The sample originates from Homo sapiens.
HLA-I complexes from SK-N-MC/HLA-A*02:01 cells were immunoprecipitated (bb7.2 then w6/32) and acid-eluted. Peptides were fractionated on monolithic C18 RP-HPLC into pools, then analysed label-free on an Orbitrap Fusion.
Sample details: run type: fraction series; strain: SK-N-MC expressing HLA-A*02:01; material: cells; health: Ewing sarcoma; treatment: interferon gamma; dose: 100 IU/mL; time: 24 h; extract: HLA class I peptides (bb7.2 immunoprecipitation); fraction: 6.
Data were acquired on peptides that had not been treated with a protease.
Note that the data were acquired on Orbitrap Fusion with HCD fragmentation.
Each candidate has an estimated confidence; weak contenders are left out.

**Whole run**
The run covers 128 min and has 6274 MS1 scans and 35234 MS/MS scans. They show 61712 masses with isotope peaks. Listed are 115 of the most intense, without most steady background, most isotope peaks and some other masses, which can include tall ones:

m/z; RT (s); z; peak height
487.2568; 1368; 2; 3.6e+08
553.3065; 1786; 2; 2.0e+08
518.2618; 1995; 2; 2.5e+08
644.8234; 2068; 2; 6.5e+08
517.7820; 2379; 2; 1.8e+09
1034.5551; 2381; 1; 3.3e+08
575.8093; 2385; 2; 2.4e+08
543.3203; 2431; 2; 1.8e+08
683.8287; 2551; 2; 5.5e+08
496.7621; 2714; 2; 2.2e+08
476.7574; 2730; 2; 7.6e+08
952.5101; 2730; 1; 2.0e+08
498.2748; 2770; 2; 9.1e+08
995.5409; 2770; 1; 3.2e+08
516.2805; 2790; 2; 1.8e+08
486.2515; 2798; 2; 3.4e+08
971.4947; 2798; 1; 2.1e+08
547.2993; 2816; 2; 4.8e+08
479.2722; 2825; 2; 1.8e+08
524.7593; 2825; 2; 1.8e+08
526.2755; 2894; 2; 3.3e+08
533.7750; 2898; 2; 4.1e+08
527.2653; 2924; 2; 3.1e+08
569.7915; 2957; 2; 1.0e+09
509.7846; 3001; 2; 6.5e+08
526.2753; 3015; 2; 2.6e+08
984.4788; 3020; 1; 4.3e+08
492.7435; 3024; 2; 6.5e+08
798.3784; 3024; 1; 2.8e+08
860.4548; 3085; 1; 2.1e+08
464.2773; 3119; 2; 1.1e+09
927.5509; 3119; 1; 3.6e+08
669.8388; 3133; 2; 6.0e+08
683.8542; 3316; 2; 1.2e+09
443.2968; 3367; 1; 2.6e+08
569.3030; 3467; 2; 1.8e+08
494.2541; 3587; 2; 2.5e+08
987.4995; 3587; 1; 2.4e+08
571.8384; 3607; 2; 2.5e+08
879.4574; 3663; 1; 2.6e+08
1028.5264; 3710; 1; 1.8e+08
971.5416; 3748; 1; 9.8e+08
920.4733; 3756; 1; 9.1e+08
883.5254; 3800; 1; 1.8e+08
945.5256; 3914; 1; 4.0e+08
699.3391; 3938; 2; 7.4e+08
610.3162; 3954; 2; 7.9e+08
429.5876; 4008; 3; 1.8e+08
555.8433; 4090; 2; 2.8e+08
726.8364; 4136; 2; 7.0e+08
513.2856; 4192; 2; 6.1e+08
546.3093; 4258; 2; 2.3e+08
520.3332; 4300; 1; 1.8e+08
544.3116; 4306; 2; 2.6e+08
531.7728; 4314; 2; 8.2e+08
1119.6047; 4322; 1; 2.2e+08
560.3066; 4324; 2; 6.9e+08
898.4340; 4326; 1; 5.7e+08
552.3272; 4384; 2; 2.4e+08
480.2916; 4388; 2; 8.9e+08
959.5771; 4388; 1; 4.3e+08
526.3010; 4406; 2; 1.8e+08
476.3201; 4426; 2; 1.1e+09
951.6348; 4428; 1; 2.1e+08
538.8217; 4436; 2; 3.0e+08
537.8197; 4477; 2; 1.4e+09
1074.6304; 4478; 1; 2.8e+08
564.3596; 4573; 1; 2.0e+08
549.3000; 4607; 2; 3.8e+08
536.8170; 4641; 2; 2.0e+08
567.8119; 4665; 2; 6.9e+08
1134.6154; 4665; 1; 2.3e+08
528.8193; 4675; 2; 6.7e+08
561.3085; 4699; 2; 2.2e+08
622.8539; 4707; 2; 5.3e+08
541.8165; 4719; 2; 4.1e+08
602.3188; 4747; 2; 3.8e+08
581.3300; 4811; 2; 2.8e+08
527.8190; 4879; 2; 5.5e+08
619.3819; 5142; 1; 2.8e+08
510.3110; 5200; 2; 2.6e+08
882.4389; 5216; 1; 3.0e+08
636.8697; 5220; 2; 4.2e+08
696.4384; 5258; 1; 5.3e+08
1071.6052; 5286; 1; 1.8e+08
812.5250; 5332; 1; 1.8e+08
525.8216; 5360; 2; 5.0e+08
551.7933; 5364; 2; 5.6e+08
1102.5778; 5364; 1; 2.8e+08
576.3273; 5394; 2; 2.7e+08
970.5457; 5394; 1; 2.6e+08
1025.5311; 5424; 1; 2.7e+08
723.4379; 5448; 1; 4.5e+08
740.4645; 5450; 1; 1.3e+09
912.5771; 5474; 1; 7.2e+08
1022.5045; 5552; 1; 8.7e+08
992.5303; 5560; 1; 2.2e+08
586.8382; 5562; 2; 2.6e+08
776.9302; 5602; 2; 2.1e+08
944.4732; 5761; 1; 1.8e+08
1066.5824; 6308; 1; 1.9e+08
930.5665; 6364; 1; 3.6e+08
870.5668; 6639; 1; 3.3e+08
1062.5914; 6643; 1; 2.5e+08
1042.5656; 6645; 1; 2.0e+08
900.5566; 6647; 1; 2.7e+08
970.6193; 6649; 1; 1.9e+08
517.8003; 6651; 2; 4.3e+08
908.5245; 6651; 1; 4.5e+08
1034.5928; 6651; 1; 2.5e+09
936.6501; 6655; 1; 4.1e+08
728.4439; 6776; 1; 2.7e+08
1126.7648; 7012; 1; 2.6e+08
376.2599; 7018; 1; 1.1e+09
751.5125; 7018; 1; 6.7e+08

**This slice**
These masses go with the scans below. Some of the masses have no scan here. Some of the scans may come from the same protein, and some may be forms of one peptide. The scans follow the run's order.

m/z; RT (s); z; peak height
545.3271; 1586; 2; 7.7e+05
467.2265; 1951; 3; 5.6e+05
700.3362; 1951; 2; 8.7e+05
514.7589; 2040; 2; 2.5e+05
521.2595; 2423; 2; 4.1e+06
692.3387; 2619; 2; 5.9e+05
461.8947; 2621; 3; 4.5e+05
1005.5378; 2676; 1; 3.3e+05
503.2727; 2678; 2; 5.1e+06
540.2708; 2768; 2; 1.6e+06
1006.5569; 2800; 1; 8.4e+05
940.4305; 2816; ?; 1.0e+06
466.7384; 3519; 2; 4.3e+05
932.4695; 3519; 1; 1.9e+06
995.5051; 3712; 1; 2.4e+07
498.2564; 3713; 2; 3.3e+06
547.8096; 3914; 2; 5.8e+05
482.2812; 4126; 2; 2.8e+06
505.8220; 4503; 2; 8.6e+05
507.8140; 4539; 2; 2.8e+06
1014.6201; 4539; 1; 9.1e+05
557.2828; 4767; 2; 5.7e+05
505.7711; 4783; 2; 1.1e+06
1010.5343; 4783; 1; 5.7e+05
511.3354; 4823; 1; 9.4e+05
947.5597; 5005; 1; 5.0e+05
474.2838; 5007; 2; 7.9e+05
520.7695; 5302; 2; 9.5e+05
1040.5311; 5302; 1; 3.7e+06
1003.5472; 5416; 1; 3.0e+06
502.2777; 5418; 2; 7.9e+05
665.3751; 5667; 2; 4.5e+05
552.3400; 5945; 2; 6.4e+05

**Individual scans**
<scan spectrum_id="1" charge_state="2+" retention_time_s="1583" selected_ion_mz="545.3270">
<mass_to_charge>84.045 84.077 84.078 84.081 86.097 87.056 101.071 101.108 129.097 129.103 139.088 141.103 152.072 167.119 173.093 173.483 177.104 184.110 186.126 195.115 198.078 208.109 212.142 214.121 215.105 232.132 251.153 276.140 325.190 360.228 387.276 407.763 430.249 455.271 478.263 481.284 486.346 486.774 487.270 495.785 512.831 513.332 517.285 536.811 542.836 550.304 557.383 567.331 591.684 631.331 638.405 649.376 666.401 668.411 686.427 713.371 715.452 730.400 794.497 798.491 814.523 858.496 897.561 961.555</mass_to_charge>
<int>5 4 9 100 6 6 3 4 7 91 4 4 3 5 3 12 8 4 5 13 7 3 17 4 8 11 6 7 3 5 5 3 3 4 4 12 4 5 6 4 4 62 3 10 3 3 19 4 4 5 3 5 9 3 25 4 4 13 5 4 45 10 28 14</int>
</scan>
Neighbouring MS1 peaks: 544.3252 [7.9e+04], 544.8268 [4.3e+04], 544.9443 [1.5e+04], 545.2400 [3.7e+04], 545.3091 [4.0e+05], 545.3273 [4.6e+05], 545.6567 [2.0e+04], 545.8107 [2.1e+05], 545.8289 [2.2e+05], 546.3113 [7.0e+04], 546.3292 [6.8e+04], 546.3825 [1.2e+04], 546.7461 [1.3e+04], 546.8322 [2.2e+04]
Putative IDs:
1. KM[Oxidation]KEAVRLV, probability 99%
Source protein: U3 small nucleolar RNA-associated protein 18 homolog (UTP18, Q9Y5J1)
Fragment assignments:
84.045 immonium E-H2O
84.081 immonium K-NH3
86.097 immonium L/I
101.108 a1
212.142 b2-CH4SO
276.140 b2
387.276 y3
407.763 y7++
430.249 b7++
481.284 y8++
486.346 y4
513.332 prec-CH4SO++
557.383 y5
668.411 y6-H2O
686.427 y6
814.523 y7
897.561 y8-CH4SO
961.555 y8

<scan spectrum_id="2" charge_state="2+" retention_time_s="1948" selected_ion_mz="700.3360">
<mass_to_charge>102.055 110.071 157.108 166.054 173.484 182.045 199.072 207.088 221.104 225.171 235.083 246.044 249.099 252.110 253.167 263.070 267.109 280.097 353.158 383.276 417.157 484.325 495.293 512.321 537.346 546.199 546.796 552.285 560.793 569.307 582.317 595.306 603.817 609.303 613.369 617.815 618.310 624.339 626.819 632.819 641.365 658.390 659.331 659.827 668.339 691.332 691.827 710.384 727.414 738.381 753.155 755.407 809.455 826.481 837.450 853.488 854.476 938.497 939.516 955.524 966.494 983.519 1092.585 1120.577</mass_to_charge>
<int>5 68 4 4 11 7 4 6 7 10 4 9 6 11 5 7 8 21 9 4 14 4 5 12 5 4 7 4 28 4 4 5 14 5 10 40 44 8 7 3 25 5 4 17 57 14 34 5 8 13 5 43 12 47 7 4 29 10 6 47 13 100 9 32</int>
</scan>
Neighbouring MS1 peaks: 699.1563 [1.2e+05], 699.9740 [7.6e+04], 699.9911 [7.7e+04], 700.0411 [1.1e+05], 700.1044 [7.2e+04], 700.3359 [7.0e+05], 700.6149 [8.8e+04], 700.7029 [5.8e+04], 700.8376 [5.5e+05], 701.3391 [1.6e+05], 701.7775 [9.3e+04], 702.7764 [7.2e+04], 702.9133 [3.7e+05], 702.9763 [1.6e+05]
Putative IDs:
1. RLLEENVEHNM[Oxidation], probability 99%
Source protein: Probable helicase senataxin (SETX, Q7Z333)
Fragment assignments:
102.055 immonium E
110.071 immonium H
166.054 y1
249.099 int. EH-H2O
252.110 int. HN
253.167 b2-NH3
263.070 y2-NH3
267.109 int. EH
280.097 y2
353.158 y3-CH4SO
383.276 b3
417.157 y3
484.325 a4
495.293 b4-NH3
512.321 b4
546.199 y4
552.285 b9-NH3++
560.793 b9++
609.303 b10-NH3++
613.369 a5
617.815 b10++
624.339 b5-NH3
641.365 b5
668.339 prec-CH4SO++
691.332 prec-H2O++
691.827 prec-NH3++
727.414 a6
738.381 b6-NH3
755.407 b6
826.481 a7
837.450 b7-NH3
854.476 b7
955.524 a8
966.494 b8-NH3
983.519 b8
1092.585 a9
1120.577 b9

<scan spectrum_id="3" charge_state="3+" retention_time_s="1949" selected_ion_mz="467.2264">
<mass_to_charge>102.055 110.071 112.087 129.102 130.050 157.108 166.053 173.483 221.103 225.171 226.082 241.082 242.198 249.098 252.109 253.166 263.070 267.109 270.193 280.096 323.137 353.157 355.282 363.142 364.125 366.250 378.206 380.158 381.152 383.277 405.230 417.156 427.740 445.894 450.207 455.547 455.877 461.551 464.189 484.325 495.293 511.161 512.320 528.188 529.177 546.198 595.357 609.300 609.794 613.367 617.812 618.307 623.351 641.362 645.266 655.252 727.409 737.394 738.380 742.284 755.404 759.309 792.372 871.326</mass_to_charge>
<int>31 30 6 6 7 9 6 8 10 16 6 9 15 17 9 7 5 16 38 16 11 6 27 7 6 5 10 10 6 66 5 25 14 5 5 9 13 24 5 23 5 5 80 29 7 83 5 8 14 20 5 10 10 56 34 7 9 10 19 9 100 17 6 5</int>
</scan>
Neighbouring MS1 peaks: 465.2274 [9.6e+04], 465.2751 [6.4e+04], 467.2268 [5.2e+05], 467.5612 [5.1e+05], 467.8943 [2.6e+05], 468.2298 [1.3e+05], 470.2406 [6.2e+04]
Same neutral mass as scan 2, in a different charge state and at about the same time. The peaks in common include scan 2's b4, b5, b6, b10++, y1, y2, y3 and y4.
Putative IDs:
1. RLLEENVEHNM[Oxidation], probability 99%
Source protein: Probable helicase senataxin (SETX, Q7Z333)
Fragment assignments:
102.055 immonium E
110.071 immonium H
112.087 immonium R-NH3
166.053 y1
242.198 a2
249.098 int. EH-H2O
252.109 int. HN
253.166 b2-NH3
263.070 y2-NH3
267.109 int. EH
270.193 b2
280.096 y2
323.137 y5++
353.157 y3-CH4SO
355.282 a3
363.142 int. EHN-H2O
366.250 b3-NH3
378.206 b6++
380.158 y6++
381.152 int. EHN
383.277 b3
417.156 y3
427.740 b7++
445.894 prec-CH4SO+++
461.551 prec-NH3+++
484.325 a4
495.293 b4-NH3
512.320 b4
528.188 y4-H2O
529.177 y4-NH3
546.198 y4
609.300 b10-NH3++
613.367 a5
617.812 b10++
623.351 b5-H2O
641.362 b5
645.266 y5
727.409 a6
737.394 b6-H2O
738.380 b6-NH3
742.284 y6-NH3
755.404 b6
759.309 y6
871.326 y7-NH3

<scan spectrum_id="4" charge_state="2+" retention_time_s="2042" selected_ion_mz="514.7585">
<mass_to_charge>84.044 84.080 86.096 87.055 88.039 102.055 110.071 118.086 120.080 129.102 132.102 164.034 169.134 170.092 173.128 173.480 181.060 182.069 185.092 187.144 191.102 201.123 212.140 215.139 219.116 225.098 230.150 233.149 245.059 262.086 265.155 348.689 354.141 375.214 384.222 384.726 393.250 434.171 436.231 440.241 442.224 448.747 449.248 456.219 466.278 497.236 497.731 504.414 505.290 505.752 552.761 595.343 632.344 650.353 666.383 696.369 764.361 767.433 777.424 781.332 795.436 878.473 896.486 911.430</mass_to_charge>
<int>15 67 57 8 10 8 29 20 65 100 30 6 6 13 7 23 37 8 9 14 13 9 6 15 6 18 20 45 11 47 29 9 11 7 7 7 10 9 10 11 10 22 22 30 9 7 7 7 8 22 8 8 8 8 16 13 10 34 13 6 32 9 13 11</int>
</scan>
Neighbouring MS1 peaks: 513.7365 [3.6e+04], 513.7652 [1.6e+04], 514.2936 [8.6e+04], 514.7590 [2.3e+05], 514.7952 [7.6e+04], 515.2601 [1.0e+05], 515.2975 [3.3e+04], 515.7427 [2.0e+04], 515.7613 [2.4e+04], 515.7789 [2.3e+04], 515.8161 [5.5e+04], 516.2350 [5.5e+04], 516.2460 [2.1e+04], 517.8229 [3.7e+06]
Putative IDs:
1. NM[Oxidation]TATTKFV, probability 99%
Source protein: Cytoskeleton-associated protein 2 (CKAP2, Q8WWK9)
Fragment assignments:
84.080 immonium K-NH3
87.055 a1
118.086 y1
120.080 immonium F
245.059 b2-NH3
262.086 b2
265.155 y2
375.214 y7-H2O++
384.222 y7++
393.250 y3
434.171 b4
456.219 b8++
505.752 prec-H2O++
595.343 y5
666.383 y6
764.361 b7
767.433 y7
911.430 b8

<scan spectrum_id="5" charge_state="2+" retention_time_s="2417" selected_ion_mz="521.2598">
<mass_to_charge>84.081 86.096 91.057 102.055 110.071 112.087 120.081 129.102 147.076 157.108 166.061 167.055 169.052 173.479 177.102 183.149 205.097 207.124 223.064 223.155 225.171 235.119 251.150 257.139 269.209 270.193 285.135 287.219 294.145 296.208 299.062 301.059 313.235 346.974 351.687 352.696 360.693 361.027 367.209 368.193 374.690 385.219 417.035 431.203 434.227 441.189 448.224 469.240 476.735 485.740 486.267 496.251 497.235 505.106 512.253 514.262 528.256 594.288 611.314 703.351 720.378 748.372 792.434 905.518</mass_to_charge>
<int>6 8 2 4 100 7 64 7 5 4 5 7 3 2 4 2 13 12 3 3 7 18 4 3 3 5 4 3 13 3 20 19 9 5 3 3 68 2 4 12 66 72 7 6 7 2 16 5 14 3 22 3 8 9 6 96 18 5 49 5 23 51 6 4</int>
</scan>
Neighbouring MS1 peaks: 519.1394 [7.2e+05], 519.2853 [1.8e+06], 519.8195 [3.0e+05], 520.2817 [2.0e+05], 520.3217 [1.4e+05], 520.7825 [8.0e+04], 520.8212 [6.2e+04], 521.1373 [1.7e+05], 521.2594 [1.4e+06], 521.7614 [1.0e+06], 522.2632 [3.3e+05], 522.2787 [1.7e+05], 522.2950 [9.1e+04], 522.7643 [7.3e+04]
Putative IDs:
1. RLDEPHFGA, probability 99%
Source protein: Protein phosphatase 1L (PPM1L, Q5SGD2)
Fragment assignments:
86.096 immonium L/I
102.055 immonium E
110.071 immonium H
112.087 immonium R-NH3
120.081 immonium F
147.076 y2
177.102 int. FG-CO
205.097 int. FG
207.124 int. PH-CO
235.119 int. PH
257.139 int. HF-CO
270.193 b2
285.135 int. HF
294.145 y3
367.209 b3-H2O
368.193 b3-NH3
374.690 b6++
385.219 b3
431.203 y4
448.224 b7++
476.735 b8++
486.267 a4
496.251 b4-H2O
497.235 b4-NH3
512.253 prec-H2O++
514.262 b4
528.256 y5
594.288 b5-NH3
611.314 b5
720.378 a6
748.372 b6

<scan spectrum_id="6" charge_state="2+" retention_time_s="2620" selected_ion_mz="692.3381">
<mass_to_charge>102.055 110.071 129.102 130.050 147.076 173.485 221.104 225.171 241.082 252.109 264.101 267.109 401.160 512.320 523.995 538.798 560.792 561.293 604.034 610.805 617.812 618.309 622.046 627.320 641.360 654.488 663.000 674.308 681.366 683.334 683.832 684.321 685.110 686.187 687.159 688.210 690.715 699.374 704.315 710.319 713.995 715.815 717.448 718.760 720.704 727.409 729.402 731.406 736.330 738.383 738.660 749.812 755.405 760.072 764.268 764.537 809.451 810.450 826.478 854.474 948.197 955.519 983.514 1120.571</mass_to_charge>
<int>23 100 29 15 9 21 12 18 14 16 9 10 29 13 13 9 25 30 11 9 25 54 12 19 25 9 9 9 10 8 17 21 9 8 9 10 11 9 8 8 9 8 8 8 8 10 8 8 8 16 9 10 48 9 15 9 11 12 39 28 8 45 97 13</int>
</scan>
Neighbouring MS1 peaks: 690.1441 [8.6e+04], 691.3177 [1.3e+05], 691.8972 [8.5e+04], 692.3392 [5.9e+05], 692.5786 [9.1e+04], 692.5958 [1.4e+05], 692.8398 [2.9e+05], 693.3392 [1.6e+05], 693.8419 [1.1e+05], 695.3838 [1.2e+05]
Against scan 3, the neutral mass is about 16.00 Da lighter. Shared peaks include scan 3's b4, b5, b6 and b10++. Moved by the same mass: scan 3's y2 to 264.101, y3 to 401.160.
Putative IDs:
1. RLLEENVEHNM, probability 99%
Source protein: Probable helicase senataxin (SETX, Q7Z333)
Fragment assignments:
102.055 immonium E
110.071 immonium H
264.101 y2
401.160 y3
512.320 b4
560.792 b9++
561.293 b9++ isotope
617.812 b10++
641.360 b5
683.334 prec-H2O++
727.409 a6
738.383 b6-NH3
755.405 b6
826.478 a7
854.474 b7
955.519 a8
983.514 b8
1120.571 b9

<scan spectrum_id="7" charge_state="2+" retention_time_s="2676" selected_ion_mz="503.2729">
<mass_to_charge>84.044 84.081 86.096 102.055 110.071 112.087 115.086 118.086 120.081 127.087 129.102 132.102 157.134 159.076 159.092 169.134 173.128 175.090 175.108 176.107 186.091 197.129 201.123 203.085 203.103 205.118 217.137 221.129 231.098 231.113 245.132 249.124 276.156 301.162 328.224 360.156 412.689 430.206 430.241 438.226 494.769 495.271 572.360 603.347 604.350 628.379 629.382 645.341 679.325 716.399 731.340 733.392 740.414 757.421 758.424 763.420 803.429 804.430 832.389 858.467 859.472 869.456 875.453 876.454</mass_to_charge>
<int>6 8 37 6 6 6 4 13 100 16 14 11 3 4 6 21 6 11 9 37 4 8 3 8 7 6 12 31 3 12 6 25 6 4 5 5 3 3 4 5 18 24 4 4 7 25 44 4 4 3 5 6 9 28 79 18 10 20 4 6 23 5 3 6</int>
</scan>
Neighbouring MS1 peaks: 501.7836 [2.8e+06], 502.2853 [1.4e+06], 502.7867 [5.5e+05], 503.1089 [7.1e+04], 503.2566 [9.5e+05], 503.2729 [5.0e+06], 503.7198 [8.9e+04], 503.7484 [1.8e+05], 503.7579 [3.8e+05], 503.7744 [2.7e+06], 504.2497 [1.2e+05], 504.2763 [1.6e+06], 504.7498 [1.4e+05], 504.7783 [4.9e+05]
Putative IDs:
1. FTEGSRPVL, probability 99%
Source protein: UDP-glucuronosyltransferase 3A2 (UGT3A2, Q3SY77)
Fragment assignments:
84.044 immonium E-H2O
86.096 immonium L/I
102.055 immonium E
112.087 immonium R-NH3
120.081 immonium F
132.102 y1
221.129 a2
231.113 b2-H2O
249.124 b2
301.162 int. GSR
328.224 y3
360.156 b3-H2O
430.206 int. EGSR
628.379 y6
757.421 y7
858.467 y8

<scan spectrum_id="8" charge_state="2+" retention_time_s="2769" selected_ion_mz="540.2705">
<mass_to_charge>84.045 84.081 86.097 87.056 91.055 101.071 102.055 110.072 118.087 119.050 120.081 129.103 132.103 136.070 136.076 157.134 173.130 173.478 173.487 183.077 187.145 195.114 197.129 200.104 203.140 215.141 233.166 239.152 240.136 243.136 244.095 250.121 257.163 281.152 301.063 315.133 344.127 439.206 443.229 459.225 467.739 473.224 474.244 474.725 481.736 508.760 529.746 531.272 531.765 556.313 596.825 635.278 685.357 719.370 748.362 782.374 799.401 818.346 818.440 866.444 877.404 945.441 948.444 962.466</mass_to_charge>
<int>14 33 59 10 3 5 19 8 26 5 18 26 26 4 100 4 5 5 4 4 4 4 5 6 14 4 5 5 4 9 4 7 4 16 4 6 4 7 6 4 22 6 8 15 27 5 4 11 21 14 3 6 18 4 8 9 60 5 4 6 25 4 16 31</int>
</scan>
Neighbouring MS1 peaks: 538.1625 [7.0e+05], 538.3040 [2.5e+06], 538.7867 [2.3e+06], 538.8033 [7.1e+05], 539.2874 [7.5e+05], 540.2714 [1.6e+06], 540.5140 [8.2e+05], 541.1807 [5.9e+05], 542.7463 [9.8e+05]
Putative IDs:
1. KQGELENYV, probability 99%
Source protein: BAR/IMD domain-containing adapter protein 2 (BAIAP2, Q9UQB8)
Fragment assignments:
84.045 immonium E-H2O
84.081 immonium K-NH3
86.097 immonium L/I
87.056 immonium N
101.071 immonium Q
102.055 immonium E
118.087 y1
136.076 immonium Y
215.141 int. EL-CO
239.152 b2-H2O
240.136 b2-NH3
243.136 int. EL
244.095 int. EN
257.163 b2
281.152 y2
315.133 int. QGE
443.229 b4
473.224 b8-NH3++
481.736 b8++
531.272 prec-H2O++
531.765 prec-NH3++
556.313 b5
685.357 b6
748.362 y6-H2O
782.374 b7-NH3
799.401 b7
945.441 b8-NH3
962.466 b8

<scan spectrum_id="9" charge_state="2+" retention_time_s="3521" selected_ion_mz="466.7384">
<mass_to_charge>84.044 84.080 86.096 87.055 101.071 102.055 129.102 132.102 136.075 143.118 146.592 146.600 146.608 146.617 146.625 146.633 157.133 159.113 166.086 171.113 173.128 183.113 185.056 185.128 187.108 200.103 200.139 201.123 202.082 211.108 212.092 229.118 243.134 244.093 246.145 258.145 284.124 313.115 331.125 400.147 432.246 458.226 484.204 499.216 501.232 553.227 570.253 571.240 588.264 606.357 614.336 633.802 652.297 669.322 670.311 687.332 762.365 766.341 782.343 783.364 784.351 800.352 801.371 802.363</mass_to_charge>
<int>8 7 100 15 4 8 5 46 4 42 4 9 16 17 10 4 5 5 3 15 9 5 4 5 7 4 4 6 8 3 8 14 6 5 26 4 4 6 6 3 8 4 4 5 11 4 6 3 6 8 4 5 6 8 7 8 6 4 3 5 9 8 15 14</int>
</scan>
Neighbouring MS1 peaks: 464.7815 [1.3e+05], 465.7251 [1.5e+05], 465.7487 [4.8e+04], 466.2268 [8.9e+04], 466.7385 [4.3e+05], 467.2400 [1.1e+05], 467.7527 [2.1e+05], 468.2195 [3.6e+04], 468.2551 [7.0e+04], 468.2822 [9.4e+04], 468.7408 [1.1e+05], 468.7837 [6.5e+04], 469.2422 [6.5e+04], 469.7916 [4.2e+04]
Putative IDs:
1. GLSNESVNL, probability 99%
Source protein: eIF-2-alpha kinase GCN2 (EIF2AK4, Q9P2K8)
Fragment assignments:
84.044 immonium E-H2O
86.096 immonium L/I
87.055 immonium N
102.055 immonium E
132.102 y1
143.118 a2
159.113 int. SV-CO
171.113 b2
173.128 int. LS-CO
183.113 int. LS-H2O
187.108 int. SV
201.123 int. LS
202.082 int. SN
229.118 y2-NH3
244.093 int. NE
246.145 y2
258.145 b3
313.115 int. SNE-H2O
331.125 int. SNE
432.246 y4
458.226 prec-NH3++
484.204 b5-NH3
501.232 b5
570.253 b6-H2O
571.240 b6-NH3
588.264 b6
669.322 b7-H2O
670.311 b7-NH3
687.332 b7
762.365 y7
783.364 b8-H2O
784.351 b8-NH3
801.371 b8

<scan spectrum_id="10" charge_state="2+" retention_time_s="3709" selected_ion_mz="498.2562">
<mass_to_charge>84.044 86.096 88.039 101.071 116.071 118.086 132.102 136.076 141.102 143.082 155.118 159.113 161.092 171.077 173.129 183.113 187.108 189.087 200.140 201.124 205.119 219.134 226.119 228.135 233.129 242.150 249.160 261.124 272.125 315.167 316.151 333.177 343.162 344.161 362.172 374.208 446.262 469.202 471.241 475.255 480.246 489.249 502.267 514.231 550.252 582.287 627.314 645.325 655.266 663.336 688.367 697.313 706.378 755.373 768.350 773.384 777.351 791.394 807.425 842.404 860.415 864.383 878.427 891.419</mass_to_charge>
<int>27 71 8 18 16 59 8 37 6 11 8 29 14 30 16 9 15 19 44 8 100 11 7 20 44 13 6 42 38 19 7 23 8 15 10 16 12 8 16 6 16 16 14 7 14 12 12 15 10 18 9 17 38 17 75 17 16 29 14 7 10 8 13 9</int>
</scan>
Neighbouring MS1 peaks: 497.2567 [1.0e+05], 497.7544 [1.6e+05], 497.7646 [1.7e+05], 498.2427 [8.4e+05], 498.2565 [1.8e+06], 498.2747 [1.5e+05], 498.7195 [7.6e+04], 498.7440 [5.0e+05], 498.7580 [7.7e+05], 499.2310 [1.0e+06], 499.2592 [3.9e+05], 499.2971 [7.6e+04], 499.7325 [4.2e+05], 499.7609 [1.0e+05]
Putative IDs:
1. STTPYLQSV, probability 99%
Source protein: Cytoskeleton-associated protein 2 (CKAP2, Q8WWK9)
Fragment assignments:
84.044 immonium Q-NH3
86.096 immonium L/I
101.071 immonium Q
118.086 y1
136.076 immonium Y
161.092 a2
171.077 b2-H2O
187.108 y2-H2O
189.087 b2
205.119 y2
233.129 int. PY-CO
242.150 int. LQ
261.124 int. PY
272.125 b3-H2O
315.167 y3-H2O
316.151 y3-NH3
333.177 y3
344.161 int. TPY-H2O
362.172 int. TPY
374.208 int. PYL
446.262 y4
475.255 int. TPYL
489.249 prec-H2O++
502.267 int. PYLQ
550.252 b5
645.325 b6-H2O
663.336 b6
688.367 y6-H2O
706.378 y6
773.384 b7-H2O
791.394 b7
807.425 y7
860.415 b8-H2O
878.427 b8

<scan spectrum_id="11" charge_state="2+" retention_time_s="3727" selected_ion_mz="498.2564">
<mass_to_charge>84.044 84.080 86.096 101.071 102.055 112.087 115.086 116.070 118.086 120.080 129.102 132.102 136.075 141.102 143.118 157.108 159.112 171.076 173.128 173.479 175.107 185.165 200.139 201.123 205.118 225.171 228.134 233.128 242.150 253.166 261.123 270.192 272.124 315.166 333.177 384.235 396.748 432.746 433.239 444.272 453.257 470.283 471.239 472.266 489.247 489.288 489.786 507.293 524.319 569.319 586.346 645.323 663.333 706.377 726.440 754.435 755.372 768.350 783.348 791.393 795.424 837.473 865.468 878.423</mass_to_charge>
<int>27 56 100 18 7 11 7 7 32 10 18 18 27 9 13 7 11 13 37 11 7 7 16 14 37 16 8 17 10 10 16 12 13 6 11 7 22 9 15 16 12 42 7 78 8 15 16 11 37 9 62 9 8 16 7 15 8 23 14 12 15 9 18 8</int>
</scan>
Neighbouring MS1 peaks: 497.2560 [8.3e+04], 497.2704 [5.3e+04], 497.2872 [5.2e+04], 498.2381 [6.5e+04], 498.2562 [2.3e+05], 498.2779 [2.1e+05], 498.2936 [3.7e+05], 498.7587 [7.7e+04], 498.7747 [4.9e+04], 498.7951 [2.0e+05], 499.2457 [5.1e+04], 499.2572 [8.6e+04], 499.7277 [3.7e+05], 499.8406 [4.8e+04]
Same precursor as scan 10 and at about the same time. The peaks in common include that scan's b6, b7, b8, y1, y2, y3 and y6.
Putative IDs:
1. STTPYLQSV, probability 98%
Source protein: Cytoskeleton-associated protein 2 (CKAP2, Q8WWK9)
Fragment assignments:
84.044 immonium Q-NH3
86.096 immonium L/I
101.071 immonium Q
118.086 y1
136.075 immonium Y
171.076 b2-H2O
205.118 y2
272.124 b3-H2O
315.166 y3-H2O
333.177 y3
489.247 prec-H2O++
645.323 b6-H2O
663.333 b6
706.377 y6
791.393 b7
878.423 b8

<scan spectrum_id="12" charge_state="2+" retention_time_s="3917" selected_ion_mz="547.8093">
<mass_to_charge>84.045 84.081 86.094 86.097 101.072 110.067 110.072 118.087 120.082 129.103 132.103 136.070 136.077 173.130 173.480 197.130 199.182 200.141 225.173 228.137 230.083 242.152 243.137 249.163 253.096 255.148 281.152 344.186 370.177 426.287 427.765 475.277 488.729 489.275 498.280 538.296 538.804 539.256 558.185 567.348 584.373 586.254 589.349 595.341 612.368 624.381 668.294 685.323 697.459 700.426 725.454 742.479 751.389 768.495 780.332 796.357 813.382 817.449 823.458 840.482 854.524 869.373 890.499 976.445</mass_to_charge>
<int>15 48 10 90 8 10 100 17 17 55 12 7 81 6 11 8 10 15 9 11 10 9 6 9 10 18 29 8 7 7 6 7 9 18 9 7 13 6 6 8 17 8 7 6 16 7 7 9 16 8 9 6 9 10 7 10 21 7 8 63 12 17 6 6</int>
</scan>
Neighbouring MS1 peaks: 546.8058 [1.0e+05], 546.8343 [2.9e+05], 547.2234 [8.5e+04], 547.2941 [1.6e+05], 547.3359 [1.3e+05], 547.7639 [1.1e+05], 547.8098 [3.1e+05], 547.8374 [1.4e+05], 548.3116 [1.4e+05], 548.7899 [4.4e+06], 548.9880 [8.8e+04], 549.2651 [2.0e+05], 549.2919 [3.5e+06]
Putative IDs:
1. RLVGWIDHV, probability 99%
Source protein: UDP-glucuronosyltransferase 3A2 (UGT3A2, Q3SY77)
Fragment assignments:
86.097 immonium L/I
110.072 immonium H
118.087 y1
255.148 y2
370.177 y3
426.287 b4
489.275 b8++
538.804 prec-H2O++
584.373 a5
595.341 b5-NH3
612.368 b5
697.459 a6
725.454 b6
823.458 b7-NH3
840.482 b7
Apparently also in the isolation window: NLEDNVQYV (2+, m/z 547.26): b2 228.137, y2 281.152, b5 586.254, b6 685.323, b7 813.382, b8 976.445

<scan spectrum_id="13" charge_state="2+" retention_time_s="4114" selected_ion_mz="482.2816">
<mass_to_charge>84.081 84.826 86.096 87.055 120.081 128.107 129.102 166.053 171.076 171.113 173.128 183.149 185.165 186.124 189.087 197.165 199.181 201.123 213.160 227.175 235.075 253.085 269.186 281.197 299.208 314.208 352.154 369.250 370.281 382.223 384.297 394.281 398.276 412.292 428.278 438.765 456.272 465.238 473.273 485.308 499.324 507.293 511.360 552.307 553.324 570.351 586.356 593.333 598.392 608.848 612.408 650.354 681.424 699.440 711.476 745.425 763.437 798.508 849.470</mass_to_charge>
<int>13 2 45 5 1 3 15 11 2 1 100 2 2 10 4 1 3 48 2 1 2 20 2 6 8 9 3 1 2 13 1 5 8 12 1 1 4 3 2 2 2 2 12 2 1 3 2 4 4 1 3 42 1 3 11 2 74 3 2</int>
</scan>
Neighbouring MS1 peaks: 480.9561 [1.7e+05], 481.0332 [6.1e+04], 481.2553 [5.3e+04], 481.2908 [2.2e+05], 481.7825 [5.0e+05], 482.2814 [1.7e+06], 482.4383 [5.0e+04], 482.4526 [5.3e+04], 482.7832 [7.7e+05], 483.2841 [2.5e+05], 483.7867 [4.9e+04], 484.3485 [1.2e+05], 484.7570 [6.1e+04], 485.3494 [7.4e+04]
Putative IDs:
1. SLLGKLVSM[Oxidation], probability 99%
Source protein: Integrator complex subunit 15 (INTS15, Q96N11)
Fragment assignments:
84.081 immonium K-NH3
86.096 immonium L/I
166.053 y1
171.113 int. LG
173.128 a2
185.165 int. LV-CO
186.124 int. GK
189.087 y2-CH4SO
199.181 int. LL-CO
201.123 b2
213.160 int. LV
227.175 int. LL
235.075 y2-H2O
253.085 y2
299.208 int. LGK
314.208 b3
352.154 y3
382.223 y7++
398.276 int. GKLV
412.292 int. LLGK
438.765 y8++
465.238 y4
473.273 prec-H2O++
499.324 b5
586.356 y6-CH4SO
593.333 y5
612.408 b6
650.354 y6
699.440 y7-CH4SO
711.476 b7
745.425 y7-H2O
763.437 y7
798.508 b8

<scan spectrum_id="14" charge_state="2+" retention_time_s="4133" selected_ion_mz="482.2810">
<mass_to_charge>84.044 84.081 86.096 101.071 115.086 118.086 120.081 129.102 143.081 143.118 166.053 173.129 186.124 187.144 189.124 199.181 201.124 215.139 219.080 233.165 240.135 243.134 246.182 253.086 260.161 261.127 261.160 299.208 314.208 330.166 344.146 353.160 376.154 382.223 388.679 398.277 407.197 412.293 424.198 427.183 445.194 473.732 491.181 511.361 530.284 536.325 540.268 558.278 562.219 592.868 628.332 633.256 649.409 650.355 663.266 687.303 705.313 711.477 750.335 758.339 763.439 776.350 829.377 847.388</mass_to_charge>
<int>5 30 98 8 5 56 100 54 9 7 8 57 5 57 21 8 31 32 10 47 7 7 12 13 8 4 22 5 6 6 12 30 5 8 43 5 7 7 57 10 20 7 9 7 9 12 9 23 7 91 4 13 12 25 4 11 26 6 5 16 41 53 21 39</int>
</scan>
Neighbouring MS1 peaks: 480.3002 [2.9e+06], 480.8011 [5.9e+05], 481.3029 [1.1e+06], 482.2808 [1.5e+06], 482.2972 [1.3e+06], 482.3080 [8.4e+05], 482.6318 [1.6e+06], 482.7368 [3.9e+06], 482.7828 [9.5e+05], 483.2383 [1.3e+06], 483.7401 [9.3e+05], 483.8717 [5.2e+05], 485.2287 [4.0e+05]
The same precursor as scan 13 and at about the same time. Recurring here: that scan's b2, b3, b7, y1, y2, y6, y7 and y7++.
Putative IDs:
1. SLLGKLVSM[Oxidation], probability 95%
Source protein: Integrator complex subunit 15 (INTS15, Q96N11)
Fragment assignments:
84.081 immonium K-NH3
86.096 immonium L/I
166.053 y1
173.129 a2
201.124 b2
253.086 y2
299.208 int. LGK
314.208 b3
382.223 y7++
398.277 int. GKLV
412.293 int. LLGK
650.355 y6
711.477 b7
763.439 y7
Apparently also in the isolation window: TLDDIM[Oxidation]AAV (2+, m/z 482.74): y1 118.086, y2 189.124, b2 215.139, y3 260.161, b3 330.166, y4 407.197, b4 445.194, b5 558.278, b6 705.313, y7 750.335, b7 776.350, b8 847.388

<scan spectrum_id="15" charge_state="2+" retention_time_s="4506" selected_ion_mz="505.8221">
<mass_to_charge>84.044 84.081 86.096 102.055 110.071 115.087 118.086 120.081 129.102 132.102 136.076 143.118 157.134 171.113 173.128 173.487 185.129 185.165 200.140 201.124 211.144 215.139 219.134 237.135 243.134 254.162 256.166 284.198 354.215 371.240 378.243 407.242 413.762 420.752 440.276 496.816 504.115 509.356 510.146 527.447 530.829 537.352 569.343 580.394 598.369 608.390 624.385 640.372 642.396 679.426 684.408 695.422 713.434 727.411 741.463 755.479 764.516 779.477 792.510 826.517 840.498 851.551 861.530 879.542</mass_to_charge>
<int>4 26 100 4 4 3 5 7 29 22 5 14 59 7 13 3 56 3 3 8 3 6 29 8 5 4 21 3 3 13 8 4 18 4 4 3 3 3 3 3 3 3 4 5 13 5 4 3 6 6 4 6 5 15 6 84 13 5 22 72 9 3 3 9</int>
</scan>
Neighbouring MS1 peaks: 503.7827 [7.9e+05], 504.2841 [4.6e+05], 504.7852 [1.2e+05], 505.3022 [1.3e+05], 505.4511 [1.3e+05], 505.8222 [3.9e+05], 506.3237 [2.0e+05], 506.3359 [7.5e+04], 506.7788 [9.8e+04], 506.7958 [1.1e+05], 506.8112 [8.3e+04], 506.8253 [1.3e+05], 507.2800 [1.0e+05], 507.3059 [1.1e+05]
Putative IDs:
1. ALAPRLGISL, probability 99%
Source protein: Cytoplasmic tRNA 2-thiolation protein 1 (CTU1, Q7Z7A3)
Fragment assignments:
86.096 immonium L/I
132.102 y1
157.134 a2
185.129 b2
201.124 y2-H2O
219.134 y2
254.162 int. PR
256.166 b3
378.243 y7++
413.762 y8++
440.276 b9++
496.816 prec-H2O++
537.352 int. PRLGI
624.385 int. PRLGIS
679.426 b7
755.479 y7
764.516 a8
792.510 b8
826.517 y8
851.551 a9
861.530 b9-H2O
879.542 b9
Apparently also in the isolation window: GLLENIPRV (2+, m/z 505.80): y1 118.086, b2 171.113, b3 284.198, y3 371.240, y5 598.369, b6 640.372, y6 727.411, y7 840.498

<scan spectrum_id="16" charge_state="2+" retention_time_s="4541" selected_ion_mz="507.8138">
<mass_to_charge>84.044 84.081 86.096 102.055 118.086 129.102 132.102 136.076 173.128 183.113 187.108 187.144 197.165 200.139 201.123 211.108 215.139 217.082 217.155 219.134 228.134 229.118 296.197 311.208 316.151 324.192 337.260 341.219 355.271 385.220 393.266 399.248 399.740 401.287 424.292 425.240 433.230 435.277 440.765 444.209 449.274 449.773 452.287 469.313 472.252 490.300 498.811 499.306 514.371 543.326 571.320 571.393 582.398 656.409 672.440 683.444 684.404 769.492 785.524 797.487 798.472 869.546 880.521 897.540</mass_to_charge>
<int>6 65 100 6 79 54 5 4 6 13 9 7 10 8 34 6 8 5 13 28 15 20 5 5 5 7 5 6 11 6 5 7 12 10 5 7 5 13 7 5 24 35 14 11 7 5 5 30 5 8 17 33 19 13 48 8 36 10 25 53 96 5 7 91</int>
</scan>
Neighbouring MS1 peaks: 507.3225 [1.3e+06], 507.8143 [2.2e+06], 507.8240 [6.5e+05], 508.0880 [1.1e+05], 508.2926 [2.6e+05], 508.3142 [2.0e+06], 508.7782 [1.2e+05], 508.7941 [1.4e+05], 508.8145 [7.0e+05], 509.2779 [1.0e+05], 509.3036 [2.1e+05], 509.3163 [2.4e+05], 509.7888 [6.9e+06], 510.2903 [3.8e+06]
Putative IDs:
1. KILNITDVV, probability 99%
Source protein: Nipped-B-like protein (NIPBL, Q6KC79)
Fragment assignments:
84.081 immonium K-NH3
86.096 immonium L/I
118.086 y1
187.144 int. IT-CO
200.139 int. LN-CO
215.139 int. IT
217.082 int. TD
217.155 y2
228.134 int. LN
316.151 int. TDV
337.260 b3-H2O
341.219 int. ILN
355.271 b3
399.740 b7++
433.230 y4
440.765 b8-NH3++
444.209 int. NITD
449.274 b8++
452.287 b4-NH3
469.313 b4
498.811 prec-H2O++
582.398 b5
683.444 b6
798.472 b7
869.546 a8
880.521 b8-NH3
897.540 b8

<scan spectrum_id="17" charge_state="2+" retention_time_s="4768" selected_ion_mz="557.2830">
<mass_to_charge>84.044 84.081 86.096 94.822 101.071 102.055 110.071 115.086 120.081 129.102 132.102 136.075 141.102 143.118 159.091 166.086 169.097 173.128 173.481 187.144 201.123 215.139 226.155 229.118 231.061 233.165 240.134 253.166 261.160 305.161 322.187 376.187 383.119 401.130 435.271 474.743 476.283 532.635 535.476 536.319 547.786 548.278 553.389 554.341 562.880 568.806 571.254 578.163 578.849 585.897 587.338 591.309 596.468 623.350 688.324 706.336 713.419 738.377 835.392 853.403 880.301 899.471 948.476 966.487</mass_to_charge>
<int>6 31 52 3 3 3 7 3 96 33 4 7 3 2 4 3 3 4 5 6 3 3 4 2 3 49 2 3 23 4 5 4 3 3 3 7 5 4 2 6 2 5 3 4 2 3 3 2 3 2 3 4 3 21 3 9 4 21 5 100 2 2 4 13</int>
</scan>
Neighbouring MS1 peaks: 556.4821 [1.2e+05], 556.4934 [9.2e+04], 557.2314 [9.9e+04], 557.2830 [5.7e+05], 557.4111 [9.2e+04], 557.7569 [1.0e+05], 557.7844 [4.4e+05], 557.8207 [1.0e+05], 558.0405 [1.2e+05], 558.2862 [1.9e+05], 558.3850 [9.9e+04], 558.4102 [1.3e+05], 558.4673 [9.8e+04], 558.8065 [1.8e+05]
Putative IDs:
1. FLDDSTLRF, probability 99%
Source protein: U4/U6 small nuclear ribonucleoprotein Prp3 (PRPF3, O43395)
Fragment assignments:
86.096 immonium L/I
120.081 immonium F
166.086 y1
187.144 int. TL-CO
201.123 int. LD-CO
215.139 int. TL
229.118 int. LD
231.061 int. DD
233.165 a2
261.160 b2
305.161 y2-NH3
322.187 y2
376.187 b3
435.271 y3
474.743 b8++
536.319 y4
548.278 prec-H2O++
623.350 y5
738.377 y6
835.392 y7-H2O
853.403 y7
948.476 b8
966.487 y8

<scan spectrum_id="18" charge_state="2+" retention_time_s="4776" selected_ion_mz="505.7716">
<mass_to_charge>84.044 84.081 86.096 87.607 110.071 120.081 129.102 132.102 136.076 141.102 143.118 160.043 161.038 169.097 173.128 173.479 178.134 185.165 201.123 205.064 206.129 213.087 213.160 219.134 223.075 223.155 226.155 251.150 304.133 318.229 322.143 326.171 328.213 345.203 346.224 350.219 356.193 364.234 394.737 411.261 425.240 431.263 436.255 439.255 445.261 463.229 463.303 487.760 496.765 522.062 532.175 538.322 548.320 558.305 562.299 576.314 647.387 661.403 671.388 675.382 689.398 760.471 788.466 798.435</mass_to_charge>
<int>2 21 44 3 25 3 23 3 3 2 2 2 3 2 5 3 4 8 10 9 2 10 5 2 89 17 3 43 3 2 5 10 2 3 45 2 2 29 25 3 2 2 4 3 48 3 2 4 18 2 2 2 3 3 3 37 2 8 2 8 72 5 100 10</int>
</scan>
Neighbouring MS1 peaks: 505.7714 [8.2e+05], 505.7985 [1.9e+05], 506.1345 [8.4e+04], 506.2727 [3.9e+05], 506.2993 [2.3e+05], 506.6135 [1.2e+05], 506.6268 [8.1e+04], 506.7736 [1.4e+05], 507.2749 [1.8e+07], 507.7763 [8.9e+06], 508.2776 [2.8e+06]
Putative IDs:
1. HLLPDIVTC, probability 99%
Source protein: Cancer-related nucleoside-triphosphatase (NTPCR, Q9BSD7)
Fragment assignments:
86.096 immonium L/I
110.071 immonium H
173.128 int. VT-CO
185.165 int. IV-CO
201.123 int. VT
205.064 y2-H2O
213.087 int. PD
213.160 int. IV
223.075 y2
223.155 a2
251.150 b2
304.133 y3-H2O
322.143 y3
326.171 int. LPD
345.203 b6++
346.224 b3-H2O
364.234 b3
394.737 b7++
425.240 int. PDIV
436.255 b8-H2O++
439.255 int. LLPD
445.261 b8++
496.765 prec-H2O++
548.320 a5
558.305 b5-H2O
576.314 b5
661.403 a6
671.388 b6-H2O
689.398 b6
760.471 a7
788.466 b7

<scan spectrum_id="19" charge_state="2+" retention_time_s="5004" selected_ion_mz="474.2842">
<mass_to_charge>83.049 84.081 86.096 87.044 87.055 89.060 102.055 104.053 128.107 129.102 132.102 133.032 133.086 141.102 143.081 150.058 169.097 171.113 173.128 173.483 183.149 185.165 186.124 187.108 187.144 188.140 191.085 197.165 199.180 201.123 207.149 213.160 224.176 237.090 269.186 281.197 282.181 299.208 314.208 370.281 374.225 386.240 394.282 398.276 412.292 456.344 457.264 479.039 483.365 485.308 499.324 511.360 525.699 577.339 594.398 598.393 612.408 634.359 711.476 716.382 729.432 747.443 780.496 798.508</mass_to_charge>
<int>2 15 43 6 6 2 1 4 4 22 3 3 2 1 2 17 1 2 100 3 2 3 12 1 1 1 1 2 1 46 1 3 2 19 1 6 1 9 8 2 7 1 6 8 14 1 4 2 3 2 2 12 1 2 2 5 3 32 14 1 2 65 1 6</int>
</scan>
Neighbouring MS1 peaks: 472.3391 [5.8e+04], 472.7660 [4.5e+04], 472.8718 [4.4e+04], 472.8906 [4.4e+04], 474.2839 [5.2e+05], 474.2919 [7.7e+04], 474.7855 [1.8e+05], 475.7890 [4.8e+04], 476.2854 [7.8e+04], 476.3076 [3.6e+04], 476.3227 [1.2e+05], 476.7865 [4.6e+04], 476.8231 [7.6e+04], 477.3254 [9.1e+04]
Compared with scan 14, this peptide measures about 15.99 Da lighter. Recurring here: scan 14's b2, b3 and b7. Moved by the same mass, divided by the ion's charge: that scan's y1 to 150.058, y2 to 237.090, y6 to 634.359, y7 to 747.443, y7++ to 374.225.
Putative IDs:
1. SLLGKLVSM, probability 99%
Source protein: Integrator complex subunit 15 (INTS15, Q96N11)
Fragment assignments:
84.081 immonium K-NH3
86.096 immonium L/I
104.053 immonium M
150.058 y1
169.097 int. VS-H2O
171.113 int. LG
173.128 a2
185.165 int. LV-CO
186.124 int. GK
187.108 int. VS
201.123 b2
213.160 int. LV
237.090 y2
299.208 int. LGK
314.208 b3
374.225 y7++
398.276 int. GKLV
412.292 int. LLGK
499.324 b5
577.339 y5
594.398 b6-H2O
612.408 b6
634.359 y6
711.476 b7
729.432 y7-H2O
747.443 y7
780.496 b8-H2O
798.508 b8

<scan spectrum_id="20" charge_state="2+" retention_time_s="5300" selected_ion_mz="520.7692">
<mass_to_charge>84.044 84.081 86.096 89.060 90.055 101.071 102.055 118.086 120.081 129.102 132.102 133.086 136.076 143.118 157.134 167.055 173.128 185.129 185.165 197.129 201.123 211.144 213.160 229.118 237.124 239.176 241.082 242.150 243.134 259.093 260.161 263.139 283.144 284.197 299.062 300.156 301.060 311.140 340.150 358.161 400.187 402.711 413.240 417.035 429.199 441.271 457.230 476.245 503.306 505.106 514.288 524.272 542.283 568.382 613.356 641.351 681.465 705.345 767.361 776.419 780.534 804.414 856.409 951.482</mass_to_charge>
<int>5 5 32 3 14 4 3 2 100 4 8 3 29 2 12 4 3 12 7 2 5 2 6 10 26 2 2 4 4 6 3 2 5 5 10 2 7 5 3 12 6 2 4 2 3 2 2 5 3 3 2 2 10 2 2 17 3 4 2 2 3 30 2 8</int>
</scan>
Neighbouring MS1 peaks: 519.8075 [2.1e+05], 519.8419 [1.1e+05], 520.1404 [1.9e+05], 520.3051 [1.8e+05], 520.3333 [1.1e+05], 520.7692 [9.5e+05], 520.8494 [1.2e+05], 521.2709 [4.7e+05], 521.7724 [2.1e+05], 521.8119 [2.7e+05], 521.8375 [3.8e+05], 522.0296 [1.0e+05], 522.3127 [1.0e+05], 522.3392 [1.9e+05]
Putative IDs:
1. ALVEEVYFA, probability 99%
Source protein: Mirror-image polydactyly gene 1 protein (MIPOL1, Q8TD10)
Fragment assignments:
84.044 immonium E-H2O
86.096 immonium L/I
90.055 y1
102.055 immonium E
120.081 immonium F
136.076 immonium Y
157.134 a2
185.129 b2
185.165 int. LV-CO
201.123 int. VE-CO
213.160 int. LV
229.118 int. VE
237.124 y2
241.082 int. EE-H2O
259.093 int. EE
263.139 int. VY
283.144 int. YF-CO
284.197 b3
311.140 int. YF
340.150 int. VEE-H2O
358.161 int. VEE
400.187 y3
413.240 b4
457.230 int. VEEV
514.288 a5
524.272 b5-H2O
542.283 b5
613.356 a6
641.351 b6
776.419 a7
804.414 b7
856.409 y7
951.482 b8

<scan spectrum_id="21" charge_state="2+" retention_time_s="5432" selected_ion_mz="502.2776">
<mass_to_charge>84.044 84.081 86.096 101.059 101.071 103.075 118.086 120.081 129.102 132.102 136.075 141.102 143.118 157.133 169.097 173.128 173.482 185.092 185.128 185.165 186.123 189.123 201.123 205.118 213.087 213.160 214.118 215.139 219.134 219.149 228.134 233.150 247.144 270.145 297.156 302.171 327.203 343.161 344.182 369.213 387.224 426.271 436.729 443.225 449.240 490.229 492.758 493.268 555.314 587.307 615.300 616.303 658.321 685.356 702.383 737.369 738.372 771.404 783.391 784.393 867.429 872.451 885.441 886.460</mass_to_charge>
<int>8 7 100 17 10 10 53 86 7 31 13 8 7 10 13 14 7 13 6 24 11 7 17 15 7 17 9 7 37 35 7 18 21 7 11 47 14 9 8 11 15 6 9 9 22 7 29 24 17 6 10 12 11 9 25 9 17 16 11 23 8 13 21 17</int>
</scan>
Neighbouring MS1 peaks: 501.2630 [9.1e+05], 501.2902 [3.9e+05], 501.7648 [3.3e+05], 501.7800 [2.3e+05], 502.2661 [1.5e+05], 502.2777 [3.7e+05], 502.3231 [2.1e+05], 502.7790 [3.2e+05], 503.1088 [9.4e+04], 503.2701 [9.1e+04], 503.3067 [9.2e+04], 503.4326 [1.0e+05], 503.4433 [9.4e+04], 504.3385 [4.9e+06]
Putative IDs:
1. VLNVEFPSV, probability 99%
Source protein: Calsyntenin-1 (CLSTN1, O94985)
Fragment assignments:
84.044 immonium E-H2O
86.096 immonium L/I
118.086 y1
120.081 immonium F
185.092 int. PS
185.165 a2
186.123 int. NV-CO
205.118 y2
213.160 b2
214.118 int. NV
228.134 int. LN
302.171 y3
327.203 b3
343.161 int. NVE
426.271 b4
449.240 y4
490.229 int. NVEF
493.268 prec-H2O++
555.314 b5
685.356 b6-NH3
702.383 b6
886.460 b8

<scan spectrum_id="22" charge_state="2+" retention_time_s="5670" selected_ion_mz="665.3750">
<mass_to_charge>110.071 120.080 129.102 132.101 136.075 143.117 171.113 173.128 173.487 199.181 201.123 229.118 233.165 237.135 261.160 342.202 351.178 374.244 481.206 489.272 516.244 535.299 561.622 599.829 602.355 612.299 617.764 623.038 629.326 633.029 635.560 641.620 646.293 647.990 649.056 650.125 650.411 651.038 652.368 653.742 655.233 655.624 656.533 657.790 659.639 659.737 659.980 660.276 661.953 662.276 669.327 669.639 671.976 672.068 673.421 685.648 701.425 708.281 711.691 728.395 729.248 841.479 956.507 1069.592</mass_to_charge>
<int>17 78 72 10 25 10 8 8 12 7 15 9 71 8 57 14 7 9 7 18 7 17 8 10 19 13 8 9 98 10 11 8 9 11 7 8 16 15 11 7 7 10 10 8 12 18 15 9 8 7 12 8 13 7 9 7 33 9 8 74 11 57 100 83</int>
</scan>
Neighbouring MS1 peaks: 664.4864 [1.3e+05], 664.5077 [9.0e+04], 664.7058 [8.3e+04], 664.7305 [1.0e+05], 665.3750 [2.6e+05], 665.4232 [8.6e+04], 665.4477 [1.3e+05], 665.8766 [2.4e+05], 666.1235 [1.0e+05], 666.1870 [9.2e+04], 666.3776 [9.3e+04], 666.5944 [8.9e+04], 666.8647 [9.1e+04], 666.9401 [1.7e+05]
Putative IDs:
1. FLIDIVPRDEL, probability 99%
Source protein: Nuclear transcription factor Y subunit gamma (NFYC, Q13952)
Fragment assignments:
120.080 immonium F
132.101 y1
201.123 int. ID-CO
229.118 int. ID
233.165 a2
261.160 b2
342.202 int. LID
374.244 b3
489.272 b4
599.829 b10++
602.355 b5
612.299 y5-NH3
629.326 y5
701.425 b6
728.395 y6
841.479 y7
956.507 y8

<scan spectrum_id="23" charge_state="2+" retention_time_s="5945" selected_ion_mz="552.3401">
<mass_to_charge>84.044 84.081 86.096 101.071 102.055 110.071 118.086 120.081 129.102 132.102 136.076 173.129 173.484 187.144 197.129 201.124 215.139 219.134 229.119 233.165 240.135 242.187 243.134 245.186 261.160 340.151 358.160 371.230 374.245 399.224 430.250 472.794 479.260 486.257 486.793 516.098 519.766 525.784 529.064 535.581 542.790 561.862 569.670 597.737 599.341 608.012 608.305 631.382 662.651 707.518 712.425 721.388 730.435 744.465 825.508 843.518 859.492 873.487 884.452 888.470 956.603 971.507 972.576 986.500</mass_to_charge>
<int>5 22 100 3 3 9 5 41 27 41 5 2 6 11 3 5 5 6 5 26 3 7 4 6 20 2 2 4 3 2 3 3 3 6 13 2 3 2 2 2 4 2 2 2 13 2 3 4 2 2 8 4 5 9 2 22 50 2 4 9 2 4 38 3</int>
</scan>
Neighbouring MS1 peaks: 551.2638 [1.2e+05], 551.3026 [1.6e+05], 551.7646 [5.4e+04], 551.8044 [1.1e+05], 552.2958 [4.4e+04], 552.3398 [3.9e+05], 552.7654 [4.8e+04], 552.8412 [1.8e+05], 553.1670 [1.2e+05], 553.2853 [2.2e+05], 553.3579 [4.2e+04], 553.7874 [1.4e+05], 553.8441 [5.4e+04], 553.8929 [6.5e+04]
Putative IDs:
1. FLLKELDIL, probability 99%
Source protein: Mirror-image polydactyly gene 1 protein (MIPOL1, Q8TD10)
Fragment assignments:
84.044 immonium E-H2O
84.081 immonium K-NH3
86.096 immonium L/I
102.055 immonium E
120.081 immonium F
132.102 y1
201.124 int. LD-CO
215.139 int. EL-CO
229.119 int. LD
233.165 a2
242.187 int. LK
243.134 int. EL
245.186 y2
261.160 b2
340.151 int. ELD-H2O
358.160 int. ELD
371.230 int. LKE
374.245 b3
430.250 b7++
486.257 int. KELD
486.793 b8++
631.382 b5
712.425 y6-H2O
730.435 y6
744.465 b6
825.508 y7-H2O
843.518 y7
859.492 b7
956.603 y8
972.576 b8

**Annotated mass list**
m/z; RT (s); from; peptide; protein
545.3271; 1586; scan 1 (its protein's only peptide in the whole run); KM[Oxidation]KEAVRLV; UTP18 (rests on one peptide)
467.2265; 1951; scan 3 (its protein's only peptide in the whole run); RLLEENVEHNM[Oxidation]; SETX (rests on one peptide)
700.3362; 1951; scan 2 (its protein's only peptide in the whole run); RLLEENVEHNM[Oxidation]; SETX (rests on one peptide)
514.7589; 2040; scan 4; NM[Oxidation]TATTKFV; CKAP2
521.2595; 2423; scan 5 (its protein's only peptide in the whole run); RLDEPHFGA; PPM1L (rests on one peptide)
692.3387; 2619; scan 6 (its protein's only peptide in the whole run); RLLEENVEHNM; SETX (rests on one peptide)
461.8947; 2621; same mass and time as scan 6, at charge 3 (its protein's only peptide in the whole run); RLLEENVEHNM; SETX (rests on one peptide)
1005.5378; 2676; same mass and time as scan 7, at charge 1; FTEGSRPVL; UGT3A2
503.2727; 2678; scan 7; FTEGSRPVL; UGT3A2
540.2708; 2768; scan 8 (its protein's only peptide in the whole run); KQGELENYV; BAIAP2 (rests on one peptide)
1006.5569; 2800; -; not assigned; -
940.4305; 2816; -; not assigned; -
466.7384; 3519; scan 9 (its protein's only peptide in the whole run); GLSNESVNL; EIF2AK4 (rests on one peptide)
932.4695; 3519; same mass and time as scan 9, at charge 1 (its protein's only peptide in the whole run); GLSNESVNL; EIF2AK4 (rests on one peptide)
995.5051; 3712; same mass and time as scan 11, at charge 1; STTPYLQSV; CKAP2
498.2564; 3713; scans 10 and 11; STTPYLQSV; CKAP2
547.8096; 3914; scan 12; RLVGWIDHV; UGT3A2
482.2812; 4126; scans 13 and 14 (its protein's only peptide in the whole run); SLLGKLVSM[Oxidation]; INTS15 (rests on one peptide)
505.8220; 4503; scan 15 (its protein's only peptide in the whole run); ALAPRLGISL; CTU1 (rests on one peptide)
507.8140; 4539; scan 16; KILNITDVV; NIPBL
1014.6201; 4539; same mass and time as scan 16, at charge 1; KILNITDVV; NIPBL
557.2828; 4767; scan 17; FLDDSTLRF; PRPF3
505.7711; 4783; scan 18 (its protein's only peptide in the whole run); HLLPDIVTC; NTPCR (rests on one peptide)
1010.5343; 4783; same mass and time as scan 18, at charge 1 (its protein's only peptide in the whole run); HLLPDIVTC; NTPCR (rests on one peptide)
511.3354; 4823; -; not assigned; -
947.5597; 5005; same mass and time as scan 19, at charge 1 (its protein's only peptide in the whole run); SLLGKLVSM; INTS15 (rests on one peptide)
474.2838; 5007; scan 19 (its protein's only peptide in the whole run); SLLGKLVSM; INTS15 (rests on one peptide)
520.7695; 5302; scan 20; ALVEEVYFA; MIPOL1
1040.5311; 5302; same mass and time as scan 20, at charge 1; ALVEEVYFA; MIPOL1
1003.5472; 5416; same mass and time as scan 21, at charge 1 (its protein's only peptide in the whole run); VLNVEFPSV; CLSTN1 (rests on one peptide)
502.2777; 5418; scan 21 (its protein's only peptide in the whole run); VLNVEFPSV; CLSTN1 (rests on one peptide)
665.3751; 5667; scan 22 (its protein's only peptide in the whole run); FLIDIVPRDEL; NFYC (rests on one peptide)
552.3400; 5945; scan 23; FLLKELDIL; MIPOL1

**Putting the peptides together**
- Scans 4, 10 and 11: 2 peptides of Cytoskeleton-associated protein 2 (CKAP2, Q8WWK9). These scans cover residues 235-243 and 595-603 of its 683 residues.
- Scans 7 and 12: 2 peptides of UDP-glucuronosyltransferase 3A2 (UGT3A2, Q3SY77). These scans cover residues 229-237 and 454-462 of its 523 residues.
- Scans 20 and 23: 2 peptides of Mirror-image polydactyly gene 1 protein (MIPOL1, Q8TD10). These scans cover residues 115-123 and 165-173 of its 442 residues.